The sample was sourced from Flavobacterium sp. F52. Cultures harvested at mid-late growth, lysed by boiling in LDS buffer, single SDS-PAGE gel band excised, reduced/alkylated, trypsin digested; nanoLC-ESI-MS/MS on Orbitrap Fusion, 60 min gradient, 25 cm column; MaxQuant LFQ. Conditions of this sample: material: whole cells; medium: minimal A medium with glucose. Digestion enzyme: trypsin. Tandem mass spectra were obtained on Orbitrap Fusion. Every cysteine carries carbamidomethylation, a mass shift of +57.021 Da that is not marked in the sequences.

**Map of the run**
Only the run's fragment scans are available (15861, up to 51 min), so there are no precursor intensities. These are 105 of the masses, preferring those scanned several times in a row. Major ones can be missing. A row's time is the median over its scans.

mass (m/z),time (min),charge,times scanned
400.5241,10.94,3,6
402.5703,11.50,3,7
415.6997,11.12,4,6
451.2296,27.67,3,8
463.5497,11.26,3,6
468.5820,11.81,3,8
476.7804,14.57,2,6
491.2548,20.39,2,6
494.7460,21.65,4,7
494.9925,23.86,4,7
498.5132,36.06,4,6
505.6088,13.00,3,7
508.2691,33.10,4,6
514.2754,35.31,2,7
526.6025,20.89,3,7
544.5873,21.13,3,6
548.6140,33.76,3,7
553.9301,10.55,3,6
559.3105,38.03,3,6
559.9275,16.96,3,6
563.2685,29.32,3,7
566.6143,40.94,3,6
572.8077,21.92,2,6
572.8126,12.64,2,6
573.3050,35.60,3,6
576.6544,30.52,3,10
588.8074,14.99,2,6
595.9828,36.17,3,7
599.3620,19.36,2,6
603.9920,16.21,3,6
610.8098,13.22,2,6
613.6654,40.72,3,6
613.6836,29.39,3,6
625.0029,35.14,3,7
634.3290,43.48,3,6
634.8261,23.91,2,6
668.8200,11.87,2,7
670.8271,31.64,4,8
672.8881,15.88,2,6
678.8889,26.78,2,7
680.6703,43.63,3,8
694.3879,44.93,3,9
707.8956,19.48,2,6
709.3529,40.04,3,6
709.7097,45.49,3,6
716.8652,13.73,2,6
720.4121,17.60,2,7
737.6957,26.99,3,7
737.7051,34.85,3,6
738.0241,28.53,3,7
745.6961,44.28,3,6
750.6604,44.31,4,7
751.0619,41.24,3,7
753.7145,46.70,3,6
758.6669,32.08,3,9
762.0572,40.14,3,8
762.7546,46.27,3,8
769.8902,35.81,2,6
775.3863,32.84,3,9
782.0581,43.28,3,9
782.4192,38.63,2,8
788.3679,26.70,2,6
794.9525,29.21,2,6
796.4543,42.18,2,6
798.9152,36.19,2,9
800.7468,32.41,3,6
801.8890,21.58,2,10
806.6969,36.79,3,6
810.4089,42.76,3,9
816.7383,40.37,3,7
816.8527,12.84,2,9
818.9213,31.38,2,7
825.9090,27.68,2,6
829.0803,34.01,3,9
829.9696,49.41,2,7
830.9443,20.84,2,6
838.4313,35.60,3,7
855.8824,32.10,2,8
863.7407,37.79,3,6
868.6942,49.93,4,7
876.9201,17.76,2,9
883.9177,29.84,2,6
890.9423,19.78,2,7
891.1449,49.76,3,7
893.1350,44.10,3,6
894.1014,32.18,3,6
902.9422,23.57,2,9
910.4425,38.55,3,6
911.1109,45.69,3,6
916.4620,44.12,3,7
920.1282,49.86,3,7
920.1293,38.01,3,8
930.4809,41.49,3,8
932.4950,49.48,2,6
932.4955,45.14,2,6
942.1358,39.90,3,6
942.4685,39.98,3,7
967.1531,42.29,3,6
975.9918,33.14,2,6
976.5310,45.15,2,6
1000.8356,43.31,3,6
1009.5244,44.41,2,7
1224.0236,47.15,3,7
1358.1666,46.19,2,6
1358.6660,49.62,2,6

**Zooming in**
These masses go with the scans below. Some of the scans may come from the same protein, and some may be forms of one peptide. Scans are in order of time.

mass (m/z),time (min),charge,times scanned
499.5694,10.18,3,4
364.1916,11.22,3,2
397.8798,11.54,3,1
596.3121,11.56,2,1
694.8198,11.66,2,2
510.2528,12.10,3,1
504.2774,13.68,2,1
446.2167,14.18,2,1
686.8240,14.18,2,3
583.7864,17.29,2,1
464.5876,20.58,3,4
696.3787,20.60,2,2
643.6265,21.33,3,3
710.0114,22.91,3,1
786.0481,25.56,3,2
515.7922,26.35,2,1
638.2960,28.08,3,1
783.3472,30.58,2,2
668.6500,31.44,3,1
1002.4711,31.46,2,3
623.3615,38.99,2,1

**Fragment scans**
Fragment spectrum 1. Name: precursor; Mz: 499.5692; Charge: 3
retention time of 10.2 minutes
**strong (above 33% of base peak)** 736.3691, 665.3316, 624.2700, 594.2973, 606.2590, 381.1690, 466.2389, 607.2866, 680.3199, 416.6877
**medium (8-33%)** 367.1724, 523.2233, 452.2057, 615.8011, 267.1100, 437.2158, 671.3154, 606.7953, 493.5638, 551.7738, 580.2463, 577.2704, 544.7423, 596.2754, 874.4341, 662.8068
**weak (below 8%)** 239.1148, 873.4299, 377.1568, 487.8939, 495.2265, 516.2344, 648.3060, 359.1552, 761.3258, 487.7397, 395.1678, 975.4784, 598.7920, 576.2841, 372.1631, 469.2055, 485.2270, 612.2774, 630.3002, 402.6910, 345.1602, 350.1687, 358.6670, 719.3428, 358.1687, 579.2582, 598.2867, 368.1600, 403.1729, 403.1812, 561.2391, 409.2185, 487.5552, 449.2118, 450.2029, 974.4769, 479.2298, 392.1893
Top candidate: HEQGATHAAQGYAR
Certainty: high, 99%
Ion assignments:
| m/z | ion |
|---|---|
| 409.2185 | y(3) +YAR |
| 466.2389 | y(4) +G |
| 594.2973 | y(5) +Q |
| 665.3316 | y(6) +A |
| 736.3691 | y(7) +A |
| 873.4299 | y(8) +H |
| 437.2158 | y(8)^2+ |
| 974.4769 | y(9) +T |
| 487.7397 | y(9)^2+ |
| 551.7738 | y(11)^2+ +GA |
| 615.8011 | y(12)^2+ +Q |
| 680.3199 | y(13)^2+ +E |
| 267.1100 | b(2) +HE |
| 395.1678 | b(3) +Q |
| 523.2233 | b(5) +GA |
| 624.2700 | b(6) +T |
| 761.3258 | b(7) +H |
| 381.1690 | b(7)^2+ |
| 416.6877 | b(8)^2+ +A |
| 452.2057 | b(9)^2+ +A |
| 516.2344 | b(10)^2+ +Q |
| 544.7423 | b(11)^2+ +G |
| 392.1893 | y(3)-NH3 |
| 449.2118 | y(4)-NH3 |
| 577.2704 | y(5)-NH3 |
| 648.3060 | y(6)-NH3 |
| 719.3428 | y(7)-NH3 |
| 479.2298 | y(9)-NH3^2+ |
| 606.7953 | y(12)-H2O^2+ |
| 607.2866 | y(12)-NH3^2+ |
| 671.3154 | y(13)-H2O^2+ |
| 377.1568 | b(3)-H2O |
| 606.2590 | b(6)-H2O |
| 372.1631 | b(7)-H2O^2+ |
| 239.1148 | a(2) |
| 367.1724 | a(3) |
| 495.2265 | a(5) |
| 596.2754 | a(6) |
| 493.5638 | precursor-H2O^3+ |
| 358.1687 | int. QGAT |

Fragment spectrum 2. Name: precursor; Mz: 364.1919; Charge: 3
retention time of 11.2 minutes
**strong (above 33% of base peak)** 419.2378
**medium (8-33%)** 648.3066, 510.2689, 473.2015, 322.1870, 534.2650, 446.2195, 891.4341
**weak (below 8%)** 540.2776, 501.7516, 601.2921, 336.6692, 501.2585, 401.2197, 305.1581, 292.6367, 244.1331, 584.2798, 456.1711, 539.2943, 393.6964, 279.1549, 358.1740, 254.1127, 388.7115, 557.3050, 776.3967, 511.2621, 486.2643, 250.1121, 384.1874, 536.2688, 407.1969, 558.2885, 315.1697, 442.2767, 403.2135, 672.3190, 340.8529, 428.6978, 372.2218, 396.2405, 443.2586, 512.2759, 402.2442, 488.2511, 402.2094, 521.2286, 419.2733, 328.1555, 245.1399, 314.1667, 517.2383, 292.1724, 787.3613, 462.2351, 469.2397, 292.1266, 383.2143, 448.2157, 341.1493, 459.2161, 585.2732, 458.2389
Top candidate: AKDKNDPFR
Certainty: high, 99%
Ion assignments:
| m/z | ion |
|---|---|
| 322.1870 | y(2) +FR |
| 419.2378 | y(3) +P |
| 534.2650 | y(4) +D |
| 648.3066 | y(5) +N |
| 776.3967 | y(6) +K |
| 388.7115 | y(6)^2+ |
| 891.4341 | y(7) +D |
| 446.2195 | y(7)^2+ |
| 510.2689 | y(8)^2+ +K |
| 315.1697 | b(3) +AKD |
| 443.2586 | b(4) +K |
| 557.3050 | b(5) +N |
| 279.1549 | b(5)^2+ |
| 672.3190 | b(6) +D |
| 336.6692 | b(6)^2+ |
| 305.1581 | y(2)-NH3 |
| 402.2094 | y(3)-NH3 |
| 517.2383 | y(4)-NH3 |
| 501.2585 | y(8)-H2O^2+ |
| 501.7516 | y(8)-NH3^2+ |
| 539.2943 | b(5)-H2O |
| 540.2776 | b(5)-NH3 |
| 328.1555 | b(6)-NH3^2+ |
| 358.1740 | int. DKN |
| 372.2218 | int. KDK |
| 473.2015 | int. DKND |
| 486.2643 | int. KDKN |

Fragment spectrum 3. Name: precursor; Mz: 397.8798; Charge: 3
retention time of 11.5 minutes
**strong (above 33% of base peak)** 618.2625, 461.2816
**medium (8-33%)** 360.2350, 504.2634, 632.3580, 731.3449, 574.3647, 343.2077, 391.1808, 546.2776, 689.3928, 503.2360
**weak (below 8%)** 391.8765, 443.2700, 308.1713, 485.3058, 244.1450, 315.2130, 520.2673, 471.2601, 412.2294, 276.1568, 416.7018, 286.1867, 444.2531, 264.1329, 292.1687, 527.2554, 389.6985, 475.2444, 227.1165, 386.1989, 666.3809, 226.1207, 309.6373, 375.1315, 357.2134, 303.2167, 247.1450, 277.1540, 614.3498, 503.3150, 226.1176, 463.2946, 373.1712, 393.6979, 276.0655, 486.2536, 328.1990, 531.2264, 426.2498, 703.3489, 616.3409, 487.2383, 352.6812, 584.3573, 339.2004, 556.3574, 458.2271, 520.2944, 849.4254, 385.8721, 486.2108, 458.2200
Top candidate: SRVCDLTGKR
Certainty: high, 99%
Ion assignments:
| m/z | ion |
|---|---|
| 303.2167 | y(2) +KR |
| 360.2350 | y(3) +G |
| 461.2816 | y(4) +T |
| 574.3647 | y(5) +L |
| 689.3928 | y(6) +D |
| 849.4254 | y(7) +C |
| 244.1450 | b(2) +SR |
| 343.2077 | b(3) +V |
| 503.2360 | b(4) +C |
| 618.2625 | b(5) +D |
| 309.6373 | b(5)^2+ |
| 731.3449 | b(6) +L |
| 416.7018 | b(7)^2+ +T |
| 286.1867 | y(2)-NH3 |
| 443.2700 | y(4)-H2O |
| 444.2531 | y(4)-NH3 |
| 556.3574 | y(5)-H2O |
| 227.1165 | b(2)-NH3 |
| 486.2108 | b(4)-NH3 |
| 315.2130 | a(3) |
| 475.2444 | a(4) |
| 703.3489 | a(6) |
| 391.8765 | precursor-H2O^3+ |
| 276.0655 | int. CD |
| 375.1315 | int. VCD |

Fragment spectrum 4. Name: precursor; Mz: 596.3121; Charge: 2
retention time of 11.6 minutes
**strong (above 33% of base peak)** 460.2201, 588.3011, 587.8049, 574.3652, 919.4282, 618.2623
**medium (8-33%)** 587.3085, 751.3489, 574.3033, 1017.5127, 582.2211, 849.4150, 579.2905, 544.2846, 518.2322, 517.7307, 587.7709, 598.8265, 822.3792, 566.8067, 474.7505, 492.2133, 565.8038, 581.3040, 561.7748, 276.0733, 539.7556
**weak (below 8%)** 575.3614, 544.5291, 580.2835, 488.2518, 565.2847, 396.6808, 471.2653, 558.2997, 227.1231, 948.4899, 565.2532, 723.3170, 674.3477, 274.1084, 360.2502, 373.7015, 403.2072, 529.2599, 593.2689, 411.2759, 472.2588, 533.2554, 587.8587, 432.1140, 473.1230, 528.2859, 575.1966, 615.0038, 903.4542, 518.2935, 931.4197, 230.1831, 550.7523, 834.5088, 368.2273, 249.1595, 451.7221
The same neutral mass as scan 3, at another charge and at about the same time. The peaks in common include that scan's b(5), y(5) and y(7).
Top candidate: SRVCDLTGKR
Certainty: fairly high, 90%
Ion assignments:
| m/z | ion |
|---|---|
| 574.3652 | y(5) |
| 849.4150 | y(7) +CD |
| 948.4899 | y(8) +V |
| 474.7505 | y(8)^2+ |
| 618.2623 | b(5) |
| 1017.5127 | b(9) |
| 544.2846 | y(9)-NH3^2+ |
| 587.3085 | precursor-H2O^2+ |
| 587.8049 | precursor-NH3^2+ |
| 588.3011 | precursor-NH3^2+ 13C |

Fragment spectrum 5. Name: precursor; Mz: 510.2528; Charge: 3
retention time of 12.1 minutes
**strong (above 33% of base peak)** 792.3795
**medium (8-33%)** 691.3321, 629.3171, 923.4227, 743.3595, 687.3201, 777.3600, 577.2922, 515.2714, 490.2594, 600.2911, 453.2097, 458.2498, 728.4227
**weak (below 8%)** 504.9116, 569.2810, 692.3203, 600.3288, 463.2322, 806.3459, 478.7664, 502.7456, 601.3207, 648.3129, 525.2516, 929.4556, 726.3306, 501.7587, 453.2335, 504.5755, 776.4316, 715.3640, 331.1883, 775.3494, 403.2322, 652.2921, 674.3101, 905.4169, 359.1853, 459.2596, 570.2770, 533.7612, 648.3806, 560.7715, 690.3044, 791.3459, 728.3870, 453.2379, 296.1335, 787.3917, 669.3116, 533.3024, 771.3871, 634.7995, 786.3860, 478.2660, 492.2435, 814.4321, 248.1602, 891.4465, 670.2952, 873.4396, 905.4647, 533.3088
Top candidate: RAMVGNNVSHAMNK
Certainty: high, 99%
Ion assignments:
| m/z | ion |
|---|---|
| 463.2322 | y(4) |
| 600.2911 | y(5) +H |
| 687.3201 | y(6) +S |
| 786.3860 | y(7) +V |
| 359.1853 | b(3) +RAM |
| 458.2498 | b(4) +V |
| 515.2714 | b(5) +G |
| 629.3171 | b(6) +N |
| 743.3595 | b(7) +N |
| 929.4556 | b(9) +VS |
| 533.7612 | b(10)^2+ +H |
| 569.2810 | b(11)^2+ +A |
| 634.7995 | b(12)^2+ +M |
| 669.3116 | y(6)-H2O |
| 670.2952 | y(6)-NH3 |
| 726.3306 | b(7)-NH3 |
| 525.2516 | b(10)-NH3^2+ |
| 560.7715 | b(11)-NH3^2+ |
| 331.1883 | a(3) |
| 601.3207 | a(6) |
| 715.3640 | a(7) |
| 504.5755 | precursor-NH3^3+ |
| 296.1335 | int. SHA |
| 504.9116 | precursor-NH3^3+ 13C |

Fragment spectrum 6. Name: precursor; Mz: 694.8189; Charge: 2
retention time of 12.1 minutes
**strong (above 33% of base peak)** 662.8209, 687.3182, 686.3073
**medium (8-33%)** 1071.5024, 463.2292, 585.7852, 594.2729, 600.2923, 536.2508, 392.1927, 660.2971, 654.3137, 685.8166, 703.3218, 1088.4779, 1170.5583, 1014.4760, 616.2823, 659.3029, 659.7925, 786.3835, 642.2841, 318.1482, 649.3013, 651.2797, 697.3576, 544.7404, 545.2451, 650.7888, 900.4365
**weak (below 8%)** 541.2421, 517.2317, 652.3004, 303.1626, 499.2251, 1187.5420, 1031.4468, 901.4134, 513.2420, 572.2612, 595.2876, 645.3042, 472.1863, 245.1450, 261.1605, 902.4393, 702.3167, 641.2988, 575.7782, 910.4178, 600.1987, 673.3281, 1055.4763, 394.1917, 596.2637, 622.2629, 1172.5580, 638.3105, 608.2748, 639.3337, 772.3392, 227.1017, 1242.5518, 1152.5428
Relative to scan 5, the neutral mass is about 140.11 Da lighter. Recurring here: scan 5's y(4), y(5), y(6) and y(7). Shifted by that mass, divided by the ion's charge: that scan's b(11)^2+ to 499.2251 (b(10)^2+ here).
Top candidate: AM[Oxidation]VGNNVSHAMNK
Certainty: high, 99%
Ion assignments:
| m/z | ion |
|---|---|
| 261.1605 | y(2) +NK |
| 392.1927 | y(3) +M |
| 463.2292 | y(4) +A |
| 600.2923 | y(5) +H |
| 687.3182 | y(6) +S |
| 786.3835 | y(7) +V |
| 900.4365 | y(8) +N |
| 1014.4760 | y(9) +N |
| 1071.5024 | y(10) +G |
| 536.2508 | y(10)^2+ |
| 1170.5583 | y(11) +V |
| 585.7852 | y(11)^2+ |
| 659.3029 | y(12)^2+ +M[Oxidation] |
| 318.1482 | b(3) +AM[Oxidation]V |
| 702.3167 | b(7) |
| 499.2251 | b(10)^2+ +SHA |
| 1242.5518 | b(12) +MN |
| 1152.5428 | y(11)-H2O |
| 650.7888 | y(12)-NH3^2+ |
| 472.1863 | b(5)-NH3 |
| 772.3392 | b(8)-NH3 |
| 662.8209 | precursor-CH4SO^2+ |
| 685.8166 | precursor-H2O^2+ |
| 686.3073 | precursor-NH3^2+ |

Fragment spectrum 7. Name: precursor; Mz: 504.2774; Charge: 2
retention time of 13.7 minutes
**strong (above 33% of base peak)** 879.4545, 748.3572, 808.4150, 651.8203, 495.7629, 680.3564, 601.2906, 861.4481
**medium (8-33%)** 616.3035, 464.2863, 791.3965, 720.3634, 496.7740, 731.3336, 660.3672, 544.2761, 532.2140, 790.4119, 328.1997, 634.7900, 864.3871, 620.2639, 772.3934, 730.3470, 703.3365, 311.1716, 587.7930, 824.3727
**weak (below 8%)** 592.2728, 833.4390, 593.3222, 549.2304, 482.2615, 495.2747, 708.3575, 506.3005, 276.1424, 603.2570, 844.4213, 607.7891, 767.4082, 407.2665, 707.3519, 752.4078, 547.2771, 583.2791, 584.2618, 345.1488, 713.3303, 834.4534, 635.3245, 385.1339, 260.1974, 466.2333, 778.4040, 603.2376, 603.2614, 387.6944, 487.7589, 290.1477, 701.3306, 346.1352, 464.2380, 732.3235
Top candidate: KAQSEGFIK
Certainty: high, 99%
Ion assignments:
| m/z | ion |
|---|---|
| 260.1974 | y(2) +IK |
| 407.2665 | y(3) +F |
| 464.2863 | y(4) +G |
| 593.3222 | y(5) +E |
| 680.3564 | y(6) +S |
| 808.4150 | y(7) +Q |
| 879.4545 | y(8) +A |
| 328.1997 | b(3) +KAQ |
| 544.2761 | b(5) +SE |
| 601.2906 | b(6) +G |
| 748.3572 | b(7) +F |
| 861.4481 | b(8) +I |
| 790.4119 | y(7)-H2O |
| 791.3965 | y(7)-NH3 |
| 311.1716 | b(3)-NH3 |
| 583.2791 | b(6)-H2O |
| 584.2618 | b(6)-NH3 |
| 730.3470 | b(7)-H2O |
| 731.3336 | b(7)-NH3 |
| 844.4213 | b(8)-NH3 |
| 720.3634 | a(7) |
| 495.2747 | precursor-H2O^2+ |
| 495.7629 | precursor-NH3^2+ |

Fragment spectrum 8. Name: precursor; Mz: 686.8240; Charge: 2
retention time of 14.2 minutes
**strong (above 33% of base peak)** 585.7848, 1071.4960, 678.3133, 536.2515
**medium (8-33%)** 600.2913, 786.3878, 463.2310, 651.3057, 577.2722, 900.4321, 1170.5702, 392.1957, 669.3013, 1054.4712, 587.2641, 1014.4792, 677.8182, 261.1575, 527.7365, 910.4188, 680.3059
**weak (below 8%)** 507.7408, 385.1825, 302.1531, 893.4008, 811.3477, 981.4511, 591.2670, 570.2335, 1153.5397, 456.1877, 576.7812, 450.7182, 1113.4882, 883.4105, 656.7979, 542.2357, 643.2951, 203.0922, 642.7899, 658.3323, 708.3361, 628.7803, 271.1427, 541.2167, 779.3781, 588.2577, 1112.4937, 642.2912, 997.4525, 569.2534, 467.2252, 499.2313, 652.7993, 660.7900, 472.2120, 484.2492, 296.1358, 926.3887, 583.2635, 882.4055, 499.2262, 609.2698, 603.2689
Against scan 6, the neutral mass is about 15.99 Da lighter. Recurring here: scan 6's y(5), y(7), y(8), y(9), y(10), y(10)^2+, y(11) and y(11)^2+. Shifted by that mass, divided by the ion's charge: that scan's b(3) to 302.1531, y(12)^2+ to 651.3057.
Top candidate: AMVGNNVSHAMNK
Certainty: high, 99%
Ion assignments:
| m/z | ion |
|---|---|
| 261.1575 | y(2) +NK |
| 392.1957 | y(3) +M |
| 463.2310 | y(4) +A |
| 600.2913 | y(5) +H |
| 786.3878 | y(7) +VS |
| 900.4321 | y(8) +N |
| 450.7182 | y(8)^2+ |
| 1014.4792 | y(9) +N |
| 507.7408 | y(9)^2+ |
| 1071.4960 | y(10) +G |
| 536.2515 | y(10)^2+ |
| 1170.5702 | y(11) +V |
| 585.7848 | y(11)^2+ |
| 651.3057 | y(12)^2+ +M |
| 302.1531 | b(3) +AMV |
| 587.2641 | b(6) +GNN |
| 910.4188 | b(9) +VSH |
| 981.4511 | b(10) +A |
| 1112.4937 | b(11) +M |
| 583.2635 | y(5)-NH3 |
| 385.1825 | y(7)-NH3^2+ |
| 883.4105 | y(8)-NH3 |
| 997.4525 | y(9)-NH3 |
| 499.2313 | y(9)-NH3^2+ |
| 1054.4712 | y(10)-NH3 |
| 527.7365 | y(10)-NH3^2+ |
| 1153.5397 | y(11)-NH3 |
| 576.7812 | y(11)-H2O^2+ |
| 577.2722 | y(11)-NH3^2+ |
| 642.2912 | y(12)-H2O^2+ |
| 642.7899 | y(12)-NH3^2+ |
| 456.1877 | b(5)-NH3 |
| 569.2534 | b(6)-H2O |
| 570.2335 | b(6)-NH3 |
| 669.3013 | b(7)-NH3 |
| 893.4008 | b(9)-NH3 |
| 677.8182 | precursor-H2O^2+ |
| 678.3133 | precursor-NH3^2+ |
| 296.1358 | int. SHA |
| 643.2951 | y(12)-NH3^2+ 13C |
| 1113.4882 | b(11) 13C |

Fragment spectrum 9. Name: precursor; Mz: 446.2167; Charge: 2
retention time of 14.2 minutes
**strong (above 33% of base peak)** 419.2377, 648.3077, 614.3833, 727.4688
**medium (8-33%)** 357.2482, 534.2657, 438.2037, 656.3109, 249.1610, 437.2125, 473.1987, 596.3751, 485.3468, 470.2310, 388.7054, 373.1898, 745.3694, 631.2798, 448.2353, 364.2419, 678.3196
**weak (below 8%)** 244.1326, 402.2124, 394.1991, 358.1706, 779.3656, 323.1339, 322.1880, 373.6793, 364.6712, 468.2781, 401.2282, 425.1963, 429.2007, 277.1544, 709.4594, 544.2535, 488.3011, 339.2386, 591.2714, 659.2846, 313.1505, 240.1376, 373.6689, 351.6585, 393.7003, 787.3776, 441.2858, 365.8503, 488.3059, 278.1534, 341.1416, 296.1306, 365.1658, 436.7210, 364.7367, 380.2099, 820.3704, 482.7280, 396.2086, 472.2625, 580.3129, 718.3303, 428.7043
Against scan 2, the neutral mass is about 199.14 Da lighter. Recurring here: that scan's y(2), y(3), y(4), y(5) and y(6)^2+. Shifted by that mass: scan 2's b(5) to 358.1706 (b(3) here).
Top candidate: DKNDPFR
Certainty: high, 99%
Ion assignments:
| m/z | ion |
|---|---|
| 322.1880 | y(2) +FR |
| 419.2377 | y(3) +P |
| 534.2657 | y(4) +D |
| 648.3077 | y(5) +N |
| 388.7054 | y(6)^2+ +K |
| 244.1326 | b(2) +DK |
| 358.1706 | b(3) +N |
| 473.1987 | b(4) +D |
| 401.2282 | y(3)-H2O |
| 402.2124 | y(3)-NH3 |
| 631.2798 | y(5)-NH3 |
| 341.1416 | b(3)-NH3 |
| 437.2125 | precursor-H2O^2+ |
Further peaks fit a co-eluting peptide: YLEKPLK [z=2] - b(2) 277.1544, y(3) 357.2482, y(4) 485.3468, y(5) 614.3833, y(6) 727.4688

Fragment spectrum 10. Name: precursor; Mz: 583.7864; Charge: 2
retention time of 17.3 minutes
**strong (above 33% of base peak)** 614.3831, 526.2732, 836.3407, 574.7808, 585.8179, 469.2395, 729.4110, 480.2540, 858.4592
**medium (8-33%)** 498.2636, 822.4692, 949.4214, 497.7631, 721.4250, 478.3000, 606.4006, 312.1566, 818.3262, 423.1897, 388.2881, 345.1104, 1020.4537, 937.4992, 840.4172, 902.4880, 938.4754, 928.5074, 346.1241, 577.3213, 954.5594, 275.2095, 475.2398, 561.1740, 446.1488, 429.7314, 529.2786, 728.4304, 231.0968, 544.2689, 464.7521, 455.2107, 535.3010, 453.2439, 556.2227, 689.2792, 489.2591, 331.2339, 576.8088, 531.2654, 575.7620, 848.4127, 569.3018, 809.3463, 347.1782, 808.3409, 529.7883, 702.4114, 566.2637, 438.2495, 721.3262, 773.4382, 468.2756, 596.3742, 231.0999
Top candidate: DGGDTDKFLAK
Certainty: high, 99%
Ion assignments:
| m/z | ion |
|---|---|
| 331.2339 | y(3) +LAK |
| 478.3000 | y(4) +F |
| 606.4006 | y(5) +K |
| 721.4250 | y(6) +D |
| 822.4692 | y(7) +T |
| 937.4992 | y(8) +D |
| 497.7631 | y(9)^2+ +G |
| 526.2732 | y(10)^2+ +G |
| 345.1104 | b(4) |
| 446.1488 | b(5) +T |
| 561.1740 | b(6) +D |
| 689.2792 | b(7) +K |
| 836.3407 | b(8) +F |
| 949.4214 | b(9) +L |
| 1020.4537 | b(10) +A |
| 489.2591 | y(9)-NH3^2+ |
| 818.3262 | b(8)-H2O |
| 808.3409 | a(8) |
| 574.7808 | precursor-H2O^2+ |
| 498.2636 | y(9)^2+ 13C |

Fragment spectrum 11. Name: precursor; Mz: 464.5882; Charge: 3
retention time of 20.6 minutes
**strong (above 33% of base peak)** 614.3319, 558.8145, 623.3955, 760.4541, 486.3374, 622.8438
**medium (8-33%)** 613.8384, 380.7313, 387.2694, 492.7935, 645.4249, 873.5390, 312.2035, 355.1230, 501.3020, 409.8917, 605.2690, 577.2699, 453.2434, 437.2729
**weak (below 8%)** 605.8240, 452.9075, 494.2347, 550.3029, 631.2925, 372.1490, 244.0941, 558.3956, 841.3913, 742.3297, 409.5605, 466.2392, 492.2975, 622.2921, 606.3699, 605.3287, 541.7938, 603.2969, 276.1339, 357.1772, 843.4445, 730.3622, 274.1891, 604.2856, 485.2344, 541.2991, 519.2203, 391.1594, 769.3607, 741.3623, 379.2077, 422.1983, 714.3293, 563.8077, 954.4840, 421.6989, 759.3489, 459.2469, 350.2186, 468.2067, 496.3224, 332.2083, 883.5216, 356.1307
Top candidate: FQDQLHHVLVR
Certainty: high, 99%
Ion assignments:
| m/z | ion |
|---|---|
| 274.1891 | y(2) +VR |
| 387.2694 | y(3) +L |
| 486.3374 | y(4) +V |
| 623.3955 | y(5) +H |
| 312.2035 | y(5)^2+ |
| 760.4541 | y(6) +H |
| 380.7313 | y(6)^2+ |
| 873.5390 | y(7) +L |
| 437.2729 | y(7)^2+ |
| 501.3020 | y(8)^2+ +Q |
| 558.8145 | y(9)^2+ +D |
| 622.8438 | y(10)^2+ +Q |
| 276.1339 | b(2) +FQ |
| 391.1594 | b(3) +D |
| 519.2203 | b(4) +Q |
| 769.3607 | b(6) +LH |
| 606.3699 | y(5)-NH3 |
| 492.7935 | y(8)-NH3^2+ |
| 550.3029 | y(9)-NH3^2+ |
| 613.8384 | y(10)-H2O^2+ |
| 614.3319 | y(10)-NH3^2+ |
| 741.3623 | a(6) |
| 244.0941 | int. QD |
| 350.2186 | int. HVL |
| 357.1772 | int. DQL |
| 372.1490 | int. QDQ |
| 379.2077 | int. QLH |
| 485.2344 | int. QDQL |
| 494.2347 | int. DQLH |

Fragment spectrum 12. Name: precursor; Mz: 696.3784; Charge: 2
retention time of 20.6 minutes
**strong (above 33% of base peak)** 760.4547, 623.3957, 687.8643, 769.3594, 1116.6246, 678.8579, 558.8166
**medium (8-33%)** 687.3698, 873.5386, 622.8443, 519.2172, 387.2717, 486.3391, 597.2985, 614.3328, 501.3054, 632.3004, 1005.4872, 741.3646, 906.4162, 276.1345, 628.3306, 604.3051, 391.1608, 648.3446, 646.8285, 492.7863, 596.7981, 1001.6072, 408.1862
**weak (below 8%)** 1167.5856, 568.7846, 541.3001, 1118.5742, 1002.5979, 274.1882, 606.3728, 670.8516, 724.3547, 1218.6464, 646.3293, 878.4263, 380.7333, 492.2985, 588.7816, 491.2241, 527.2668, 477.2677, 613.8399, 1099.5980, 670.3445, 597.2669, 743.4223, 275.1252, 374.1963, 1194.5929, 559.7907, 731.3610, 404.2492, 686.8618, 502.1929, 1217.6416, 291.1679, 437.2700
The same neutral mass as scan 11, at another charge and at about the same time. Shared peaks include scan 11's y(5), y(6), y(6)^2+, y(7), y(7)^2+, y(8)^2+, y(9)^2+ and y(10)^2+.
Top candidate: FQDQLHHVLVR
Certainty: high, 99%
Ion assignments:
| m/z | ion |
|---|---|
| 274.1882 | y(2) +VR |
| 387.2717 | y(3) +L |
| 486.3391 | y(4) +V |
| 623.3957 | y(5) +H |
| 760.4547 | y(6) +H |
| 380.7333 | y(6)^2+ |
| 873.5386 | y(7) +L |
| 437.2700 | y(7)^2+ |
| 1001.6072 | y(8) +Q |
| 501.3054 | y(8)^2+ |
| 1116.6246 | y(9) +D |
| 558.8166 | y(9)^2+ |
| 622.8443 | y(10)^2+ +Q |
| 276.1345 | b(2) +FQ |
| 391.1608 | b(3) +D |
| 519.2172 | b(4) +Q |
| 632.3004 | b(5) +L |
| 769.3594 | b(6) +H |
| 906.4162 | b(7) +H |
| 1005.4872 | b(8) +V |
| 1118.5742 | b(9) +L |
| 559.7907 | b(9)^2+ |
| 1217.6416 | b(10) +V |
| 606.3728 | y(5)-NH3 |
| 743.4223 | y(6)-NH3 |
| 492.7863 | y(8)-NH3^2+ |
| 1099.5980 | y(9)-NH3 |
| 613.8399 | y(10)-H2O^2+ |
| 614.3328 | y(10)-NH3^2+ |
| 502.1929 | b(4)-NH3 |
| 491.2241 | a(4) |
| 604.3051 | a(5) |
| 741.3646 | a(6) |
| 878.4263 | a(7) |
| 687.3698 | precursor-H2O^2+ |
| 687.8643 | precursor-NH3^2+ |
| 275.1252 | int. HH |

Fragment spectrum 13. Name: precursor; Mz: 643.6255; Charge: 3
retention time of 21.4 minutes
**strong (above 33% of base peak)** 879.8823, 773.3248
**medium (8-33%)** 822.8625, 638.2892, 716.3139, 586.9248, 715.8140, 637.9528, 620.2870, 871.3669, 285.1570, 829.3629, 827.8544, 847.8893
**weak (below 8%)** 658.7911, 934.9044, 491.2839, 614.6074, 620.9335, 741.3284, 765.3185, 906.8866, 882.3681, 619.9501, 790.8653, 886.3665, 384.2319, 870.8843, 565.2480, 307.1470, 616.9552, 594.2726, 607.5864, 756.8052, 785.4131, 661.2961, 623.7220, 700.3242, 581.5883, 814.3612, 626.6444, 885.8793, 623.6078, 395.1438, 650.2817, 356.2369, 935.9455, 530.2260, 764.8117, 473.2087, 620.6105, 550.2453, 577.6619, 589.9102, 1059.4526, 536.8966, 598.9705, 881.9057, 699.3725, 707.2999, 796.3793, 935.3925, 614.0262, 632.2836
Top candidate: AVNVDNEKEM[Oxidation]YEAICK
Certainty: high, 99%
Ion assignments:
| m/z | ion |
|---|---|
| 307.1470 | y(2) +CK |
| 1059.4526 | y(8) |
| 530.2260 | y(8)^2+ |
| 594.2726 | y(9)^2+ +K |
| 658.7911 | y(10)^2+ +E |
| 715.8140 | y(11)^2+ +N |
| 773.3248 | y(12)^2+ +D |
| 822.8625 | y(13)^2+ +V |
| 879.8823 | y(14)^2+ +N |
| 586.9248 | y(14)^3+ |
| 619.9501 | y(15)^3+ +V |
| 285.1570 | b(3) +AVN |
| 650.2817 | y(10)-NH3^2+ |
| 707.2999 | y(11)-NH3^2+ |
| 741.3284 | y(12)-CH4SO^2+ |
| 764.8117 | y(12)-NH3^2+ |
| 790.8653 | y(13)-CH4SO^2+ |
| 814.3612 | y(13)-NH3^2+ |
| 847.8893 | y(14)-CH4SO^2+ |
| 870.8843 | y(14)-H2O^2+ |
| 871.3669 | y(14)-NH3^2+ |
| 565.2480 | b(10)-NH3^2+ |
| 637.9528 | precursor-NH3^3+ |
| 638.2892 | precursor-NH3^3+ 13C |
| 716.3139 | y(11)^2+ 13C |
| 765.3185 | y(12)-NH3^2+ 13C |

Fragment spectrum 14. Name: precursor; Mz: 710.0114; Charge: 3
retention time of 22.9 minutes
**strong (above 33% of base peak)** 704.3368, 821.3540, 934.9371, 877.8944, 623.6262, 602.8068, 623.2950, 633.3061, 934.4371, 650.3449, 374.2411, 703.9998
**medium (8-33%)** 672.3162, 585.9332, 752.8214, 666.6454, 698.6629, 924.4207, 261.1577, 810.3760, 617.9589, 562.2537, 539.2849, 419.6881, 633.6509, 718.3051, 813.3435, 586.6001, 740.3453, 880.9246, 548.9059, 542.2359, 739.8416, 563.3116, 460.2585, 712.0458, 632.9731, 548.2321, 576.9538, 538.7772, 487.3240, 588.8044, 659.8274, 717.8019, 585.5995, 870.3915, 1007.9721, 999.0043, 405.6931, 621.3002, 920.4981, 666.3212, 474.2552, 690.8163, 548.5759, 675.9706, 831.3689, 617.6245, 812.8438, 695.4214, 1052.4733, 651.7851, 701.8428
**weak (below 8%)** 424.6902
Top candidate: LFILHADHEQNCSTSTVR
Certainty: high, 99%
Ion assignments:
| m/z | ion |
|---|---|
| 563.3116 | y(5) |
| 650.3449 | y(6) +S |
| 810.3760 | y(7) +C |
| 405.6931 | y(7)^2+ |
| 924.4207 | y(8) +N |
| 1052.4733 | y(9) +Q |
| 752.8214 | y(13)^2+ |
| 821.3540 | y(14)^2+ +H |
| 877.8944 | y(15)^2+ +L |
| 585.5995 | y(15)^3+ |
| 934.4371 | y(16)^2+ +I |
| 623.2950 | y(16)^3+ |
| 1007.9721 | y(17)^2+ +F |
| 672.3162 | y(17)^3+ |
| 261.1577 | b(2) +LF |
| 374.2411 | b(3) +I |
| 487.3240 | b(4) +L |
| 695.4214 | b(6) +HA |
| 474.2552 | b(8)^2+ +DH |
| 538.7772 | b(9)^2+ +E |
| 602.8068 | b(10)^2+ +Q |
| 659.8274 | b(11)^2+ +N |
| 739.8416 | b(12)^2+ +C |
| 812.8438 | y(14)-NH3^2+ |
| 703.9998 | precursor-H2O^3+ |
| 704.3368 | precursor-NH3^3+ |
| 623.6262 | y(16)^3+ 13C |
| 740.3453 | b(12)^2+ 13C |
| 813.3435 | y(14)-NH3^2+ 13C |
| 934.9371 | y(16)^2+ 13C |

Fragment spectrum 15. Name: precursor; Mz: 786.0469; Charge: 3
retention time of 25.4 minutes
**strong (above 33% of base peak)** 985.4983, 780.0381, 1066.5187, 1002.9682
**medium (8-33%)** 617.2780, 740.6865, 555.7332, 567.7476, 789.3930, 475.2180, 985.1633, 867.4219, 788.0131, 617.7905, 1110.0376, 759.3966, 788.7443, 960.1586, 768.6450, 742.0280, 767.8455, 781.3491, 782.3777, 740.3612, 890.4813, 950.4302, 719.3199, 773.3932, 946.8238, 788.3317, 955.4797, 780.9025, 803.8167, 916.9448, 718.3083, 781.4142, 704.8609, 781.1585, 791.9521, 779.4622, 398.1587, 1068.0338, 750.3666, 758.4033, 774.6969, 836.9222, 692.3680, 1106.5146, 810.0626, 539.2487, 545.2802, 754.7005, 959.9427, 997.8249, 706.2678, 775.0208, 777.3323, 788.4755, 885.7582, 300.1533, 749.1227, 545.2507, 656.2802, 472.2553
Top candidate: HSKGDAIIVSDVGQHQMFACR
Certainty: fairly high, 90%
Ion assignments:
| m/z | ion |
|---|---|
| 567.7476 | y(9)^2+ |
| 617.2780 | y(10)^2+ +V |
| 718.3083 | y(12)^2+ +SD |
| 767.8455 | y(13)^2+ +V |
| 1066.5187 | y(19)^2+ |
| 1110.0376 | y(20)^2+ +S |
| 740.3612 | y(20)^3+ |
| 836.9222 | b(16)^2+ |
| 1002.9682 | b(19)-NH3^2+ |
| 780.0381 | precursor-H2O^3+ |
| 300.1533 | int. DAI |

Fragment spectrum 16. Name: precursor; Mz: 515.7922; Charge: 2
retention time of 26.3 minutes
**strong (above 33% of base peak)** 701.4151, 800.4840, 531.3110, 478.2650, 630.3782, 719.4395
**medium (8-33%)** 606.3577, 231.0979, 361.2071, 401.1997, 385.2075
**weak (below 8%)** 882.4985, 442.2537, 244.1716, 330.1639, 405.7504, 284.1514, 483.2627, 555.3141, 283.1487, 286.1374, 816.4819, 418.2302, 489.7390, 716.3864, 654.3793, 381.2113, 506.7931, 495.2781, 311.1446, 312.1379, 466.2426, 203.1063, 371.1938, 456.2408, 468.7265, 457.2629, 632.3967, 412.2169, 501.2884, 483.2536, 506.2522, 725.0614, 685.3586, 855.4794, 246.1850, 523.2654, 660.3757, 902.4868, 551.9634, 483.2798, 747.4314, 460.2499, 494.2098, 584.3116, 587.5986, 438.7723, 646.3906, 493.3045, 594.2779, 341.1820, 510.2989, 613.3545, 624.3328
Top candidate: TDIAVLGDVK
Certainty: high, 99%
Ion assignments:
| m/z | ion |
|---|---|
| 361.2071 | y(3) +DVK |
| 418.2302 | y(4) +G |
| 531.3110 | y(5) +L |
| 630.3782 | y(6) +V |
| 701.4151 | y(7) +A |
| 330.1639 | b(3) +TDI |
| 401.1997 | b(4) +A |
| 613.3545 | b(6) +VL |
| 286.1374 | int. LGD |
| 385.2075 | int. VLGD |

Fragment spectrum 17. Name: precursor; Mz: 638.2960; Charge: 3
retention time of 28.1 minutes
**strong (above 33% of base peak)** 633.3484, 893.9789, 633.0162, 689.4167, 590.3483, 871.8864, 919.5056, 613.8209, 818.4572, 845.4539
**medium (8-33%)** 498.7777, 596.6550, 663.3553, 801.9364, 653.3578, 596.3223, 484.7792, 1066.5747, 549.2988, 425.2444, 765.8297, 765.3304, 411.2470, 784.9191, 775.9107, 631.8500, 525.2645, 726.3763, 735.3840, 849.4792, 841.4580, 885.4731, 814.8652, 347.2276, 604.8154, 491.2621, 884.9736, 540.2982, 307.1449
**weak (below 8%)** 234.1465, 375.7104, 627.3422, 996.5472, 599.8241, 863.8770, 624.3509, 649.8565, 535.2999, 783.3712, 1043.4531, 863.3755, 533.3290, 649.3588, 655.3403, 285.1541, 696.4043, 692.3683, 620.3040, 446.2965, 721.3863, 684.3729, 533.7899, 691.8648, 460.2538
Against scan 13, the neutral mass is about 15.99 Da lighter. The peaks in common include that scan's b(3) and y(2). Moved by the same mass, divided by the ion's charge: scan 13's y(8) to 1043.4531, y(12)^2+ to 765.3304, y(13)^2+ to 814.8652, y(14)^2+ to 871.8864.
Top candidate: AVNVDNEKEMYEAICK
Certainty: fairly high, 90%
Ion assignments:
| m/z | ion |
|---|---|
| 307.1449 | y(2) +CK |
| 491.2621 | y(4) +AI |
| 620.3040 | y(5) +E |
| 783.3712 | y(6) +Y |
| 1043.4531 | y(8) +EM |
| 765.3304 | y(12)^2+ |
| 814.8652 | y(13)^2+ +V |
| 871.8864 | y(14)^2+ +N |
| 285.1541 | b(3) +AVN |
| 863.3755 | y(14)-NH3^2+ |
| 765.8297 | y(12)^2+ 13C |
| 863.8770 | y(14)-NH3^2+ 13C |

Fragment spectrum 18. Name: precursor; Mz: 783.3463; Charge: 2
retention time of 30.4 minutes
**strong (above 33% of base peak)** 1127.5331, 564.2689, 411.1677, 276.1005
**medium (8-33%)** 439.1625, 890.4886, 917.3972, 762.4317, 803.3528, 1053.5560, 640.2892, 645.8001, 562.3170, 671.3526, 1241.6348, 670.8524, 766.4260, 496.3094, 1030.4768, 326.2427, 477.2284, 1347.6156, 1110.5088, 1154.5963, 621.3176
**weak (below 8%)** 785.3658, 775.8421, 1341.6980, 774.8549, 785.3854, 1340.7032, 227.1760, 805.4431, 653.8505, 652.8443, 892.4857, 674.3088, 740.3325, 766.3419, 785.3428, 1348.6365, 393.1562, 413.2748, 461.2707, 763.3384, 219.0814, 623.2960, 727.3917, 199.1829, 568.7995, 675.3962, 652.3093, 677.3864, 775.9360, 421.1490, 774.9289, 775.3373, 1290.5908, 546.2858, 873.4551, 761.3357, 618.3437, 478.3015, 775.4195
Top candidate: SMGYPLNYYDNTK
Certainty: high, 99%
Ion assignments:
| m/z | ion |
|---|---|
| 477.2284 | y(4) |
| 640.2892 | y(5) +Y |
| 803.3528 | y(6) +Y |
| 917.3972 | y(7) +N |
| 1030.4768 | y(8) +L |
| 1127.5331 | y(9) +P |
| 564.2689 | y(9)^2+ |
| 1290.5908 | y(10) +Y |
| 645.8001 | y(10)^2+ |
| 1347.6156 | y(11) +G |
| 674.3088 | y(11)^2+ |
| 219.0814 | b(2) +SM |
| 276.1005 | b(3) +G |
| 439.1625 | b(4) +Y |
| 763.3384 | b(7) +PLN |
| 785.3428 | y(6)-H2O |
| 1110.5088 | y(9)-NH3 |
| 421.1490 | b(4)-H2O |
| 411.1677 | a(4) |
| 766.3419 | int. PLNYYD |
Further peaks fit a co-eluting peptide: IIVSTYQSITGTGVK [z=2] - b(2) 227.1760, b(3) 326.2427, b(4) 413.2748, y(5) 461.2707, y(6) 562.3170, y(7) 675.3962, b(6) 677.3864, y(8) 762.4317, b(7) 805.4431, y(9) 890.4886, y(10) 1053.5560, y(11) 1154.5963, y(12) 1241.6348, y(13) 1340.7032

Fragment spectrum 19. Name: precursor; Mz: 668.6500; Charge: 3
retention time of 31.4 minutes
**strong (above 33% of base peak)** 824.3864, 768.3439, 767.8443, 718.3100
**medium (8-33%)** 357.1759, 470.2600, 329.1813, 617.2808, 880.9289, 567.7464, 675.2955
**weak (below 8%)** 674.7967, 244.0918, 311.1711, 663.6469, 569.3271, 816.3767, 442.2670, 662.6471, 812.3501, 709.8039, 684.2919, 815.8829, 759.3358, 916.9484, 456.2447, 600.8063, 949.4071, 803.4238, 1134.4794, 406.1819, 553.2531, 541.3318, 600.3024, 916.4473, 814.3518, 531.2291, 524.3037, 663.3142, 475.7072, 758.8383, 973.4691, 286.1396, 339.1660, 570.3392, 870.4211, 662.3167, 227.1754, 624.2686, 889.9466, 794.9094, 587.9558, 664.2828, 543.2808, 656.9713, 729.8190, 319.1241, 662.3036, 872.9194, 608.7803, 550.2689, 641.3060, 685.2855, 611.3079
Against scan 15, this peptide measures about 352.19 Da lighter. The peaks in common include that scan's y(9)^2+, y(10)^2+, y(12)^2+ and y(13)^2+.
Top candidate: GDAIIVSDVGQHQMFACR
Certainty: high, 99%
Ion assignments:
| m/z | ion |
|---|---|
| 406.1819 | y(3) +ACR |
| 553.2531 | y(4) +F |
| 684.2919 | y(5) +M |
| 812.3501 | y(6) +Q |
| 949.4071 | y(7) +H |
| 1134.4794 | y(9) +GQ |
| 567.7464 | y(9)^2+ |
| 617.2808 | y(10)^2+ +V |
| 674.7967 | y(11)^2+ +D |
| 718.3100 | y(12)^2+ +S |
| 767.8443 | y(13)^2+ +V |
| 824.3864 | y(14)^2+ +I |
| 880.9289 | y(15)^2+ +I |
| 916.4473 | y(16)^2+ +A |
| 244.0918 | b(3) +GDA |
| 357.1759 | b(4) +I |
| 470.2600 | b(5) +I |
| 569.3271 | b(6) +V |
| 709.8039 | y(12)-NH3^2+ |
| 758.8383 | y(13)-H2O^2+ |
| 759.3358 | y(13)-NH3^2+ |
| 339.1660 | b(4)-H2O |
| 329.1813 | a(4) |
| 442.2670 | a(5) |
| 541.3318 | a(6) |
| 662.6471 | precursor-H2O^3+ |
| 227.1754 | int. II |
| 675.2955 | y(11)^2+ 13C |
| 768.3439 | y(13)^2+ 13C |
| 916.9484 | y(16)^2+ 13C |

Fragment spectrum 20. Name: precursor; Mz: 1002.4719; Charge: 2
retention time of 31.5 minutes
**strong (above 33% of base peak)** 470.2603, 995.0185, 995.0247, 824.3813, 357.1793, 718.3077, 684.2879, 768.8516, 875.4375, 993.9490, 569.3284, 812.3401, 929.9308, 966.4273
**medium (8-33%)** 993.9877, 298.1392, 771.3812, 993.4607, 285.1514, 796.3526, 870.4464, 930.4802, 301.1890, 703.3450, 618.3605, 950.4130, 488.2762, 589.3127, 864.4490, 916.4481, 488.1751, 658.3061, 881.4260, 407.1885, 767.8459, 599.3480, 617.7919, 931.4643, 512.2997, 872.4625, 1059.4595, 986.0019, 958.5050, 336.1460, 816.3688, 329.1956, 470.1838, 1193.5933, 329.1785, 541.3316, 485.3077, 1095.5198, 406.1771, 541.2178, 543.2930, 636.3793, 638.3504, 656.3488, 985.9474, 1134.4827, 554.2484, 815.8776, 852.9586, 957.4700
Same neutral mass as scan 19, at another charge and at about the same time. Recurring here: scan 19's y(3), y(5), y(6), y(9), y(12)^2+, y(13)^2+, y(14)^2+ and y(16)^2+.
Top candidate: GDAIIVSDVGQHQMFACR
Certainty: high, 99%
Ion assignments:
| m/z | ion |
|---|---|
| 406.1771 | y(3) +ACR |
| 684.2879 | y(5) +MF |
| 812.3401 | y(6) +Q |
| 1134.4827 | y(9) +GQH |
| 718.3077 | y(12)^2+ +SDV |
| 767.8459 | y(13)^2+ +V |
| 824.3813 | y(14)^2+ +I |
| 916.4481 | y(16)^2+ +AI |
| 357.1793 | b(4) |
| 470.2603 | b(5) +I |
| 569.3284 | b(6) +V |
| 656.3488 | b(7) +S |
| 771.3812 | b(8) +D |
| 870.4464 | b(9) +V |
| 815.8776 | y(14)-NH3^2+ |
| 638.3504 | b(7)-H2O |
| 329.1785 | a(4) |
| 541.3316 | a(6) |
| 993.4607 | precursor-H2O^2+ |
| 993.9490 | precursor-NH3^2+ |
| 285.1514 | int. VGQ |

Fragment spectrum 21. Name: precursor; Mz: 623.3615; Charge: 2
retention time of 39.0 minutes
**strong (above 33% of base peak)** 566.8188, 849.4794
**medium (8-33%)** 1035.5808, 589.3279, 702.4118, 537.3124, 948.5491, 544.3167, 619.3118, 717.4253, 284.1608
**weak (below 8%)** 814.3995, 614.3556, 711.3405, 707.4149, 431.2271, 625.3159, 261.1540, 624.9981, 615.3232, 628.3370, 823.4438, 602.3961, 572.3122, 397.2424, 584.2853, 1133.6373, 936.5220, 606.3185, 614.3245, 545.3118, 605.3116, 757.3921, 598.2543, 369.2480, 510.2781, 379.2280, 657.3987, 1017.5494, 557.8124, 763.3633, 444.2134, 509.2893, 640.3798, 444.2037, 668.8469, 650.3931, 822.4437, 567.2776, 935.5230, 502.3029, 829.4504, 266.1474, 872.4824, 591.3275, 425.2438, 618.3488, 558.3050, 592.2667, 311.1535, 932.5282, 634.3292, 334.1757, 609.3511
Top candidate: LPSVFLSQLNK
Certainty: high, 99%
Ion assignments:
| m/z | ion |
|---|---|
| 261.1540 | y(2) +NK |
| 589.3279 | y(5) +SQL |
| 702.4118 | y(6) +L |
| 849.4794 | y(7) +F |
| 425.2438 | y(7)^2+ |
| 948.5491 | y(8) +V |
| 1035.5808 | y(9) +S |
| 566.8188 | y(10)^2+ +P |
| 397.2424 | b(4) |
| 544.3167 | b(5) +F |
| 657.3987 | b(6) +L |
| 872.4824 | b(8) +SQ |
| 509.2893 | y(9)-H2O^2+ |
| 557.8124 | y(10)-H2O^2+ |
| 558.3050 | y(10)-NH3^2+ |
| 379.2280 | b(4)-H2O |
| 369.2480 | a(4) |
| 614.3556 | precursor-H2O^2+ |
| 266.1474 | int. PSV-H2O |
| 284.1608 | int. PSV |
| 334.1757 | int. SVF |
| 431.2271 | int. PSVF |

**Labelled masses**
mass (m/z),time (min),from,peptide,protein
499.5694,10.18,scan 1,HEQGATHAAQGYAR,Acetolactate synthase (A0A444VYF4)
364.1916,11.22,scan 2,AKDKNDPFR,Citrate synthase (A0A444VWD6)
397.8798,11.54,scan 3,SRVCDLTGKR,rpmB
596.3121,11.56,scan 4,SRVCDLTGKR,rpmB
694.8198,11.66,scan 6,AM[Oxidation]VGNNVSHAMNK,rpmB
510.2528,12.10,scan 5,RAMVGNNVSHAMNK,rpmB
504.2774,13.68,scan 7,KAQSEGFIK,rpmB
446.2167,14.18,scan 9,DKNDPFR,Citrate synthase (A0A444VWD6)
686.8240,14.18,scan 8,AMVGNNVSHAMNK,rpmB
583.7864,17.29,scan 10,DGGDTDKFLAK,Citrate synthase (A0A444VWD6)
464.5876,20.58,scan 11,FQDQLHHVLVR,Acetolactate synthase (A0A444VYF4)
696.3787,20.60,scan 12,FQDQLHHVLVR,Acetolactate synthase (A0A444VYF4)
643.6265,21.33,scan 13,AVNVDNEKEM[Oxidation]YEAICK,Citrate synthase (A0A444VWD6)
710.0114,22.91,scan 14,LFILHADHEQNCSTSTVR,Citrate synthase (A0A444VWD6)
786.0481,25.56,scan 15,HSKGDAIIVSDVGQHQMFACR,Acetolactate synthase (A0A444VYF4)
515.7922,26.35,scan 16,TDIAVLGDVK,Acetolactate synthase (A0A444VYF4)
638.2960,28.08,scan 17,AVNVDNEKEMYEAICK,Citrate synthase (A0A444VWD6)
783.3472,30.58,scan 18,SMGYPLNYYDNTK,Citrate synthase (A0A444VWD6)
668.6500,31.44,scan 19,GDAIIVSDVGQHQMFACR,Acetolactate synthase (A0A444VYF4)
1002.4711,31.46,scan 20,GDAIIVSDVGQHQMFACR,Acetolactate synthase (A0A444VYF4)
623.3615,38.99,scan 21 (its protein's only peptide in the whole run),LPSVFLSQLNK,Peptidoglycan glycosyltransferase (A0AAC9GHH8) (rests on one peptide)

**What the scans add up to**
- Scans 1, 11, 12, 15, 16, 19 and 20: 5 peptides of Acetolactate synthase (NU08_2231, A0A444VYF4, Flavobacterium anhuiense). These scans cover residues 39-63, 314-323 and 381-401 of its 562 residues.
- Scans 2, 9, 10, 13, 14, 17 and 18: 6 peptides of Citrate synthase (NU08_3090, A0A444VWD6, Flavobacterium anhuiense). These scans cover residues 148-163, 179-191, 222-239 and 281-300 of its 425 residues.
- Scans 3, 4, 5, 6, 7 and 8: 4 peptides of Large ribosomal subunit protein bL28 (rpmB, A0A1G5I0L9, Flavobacterium anhuiense). These scans cover residues 2-24 and 70-78 of its 78 residues.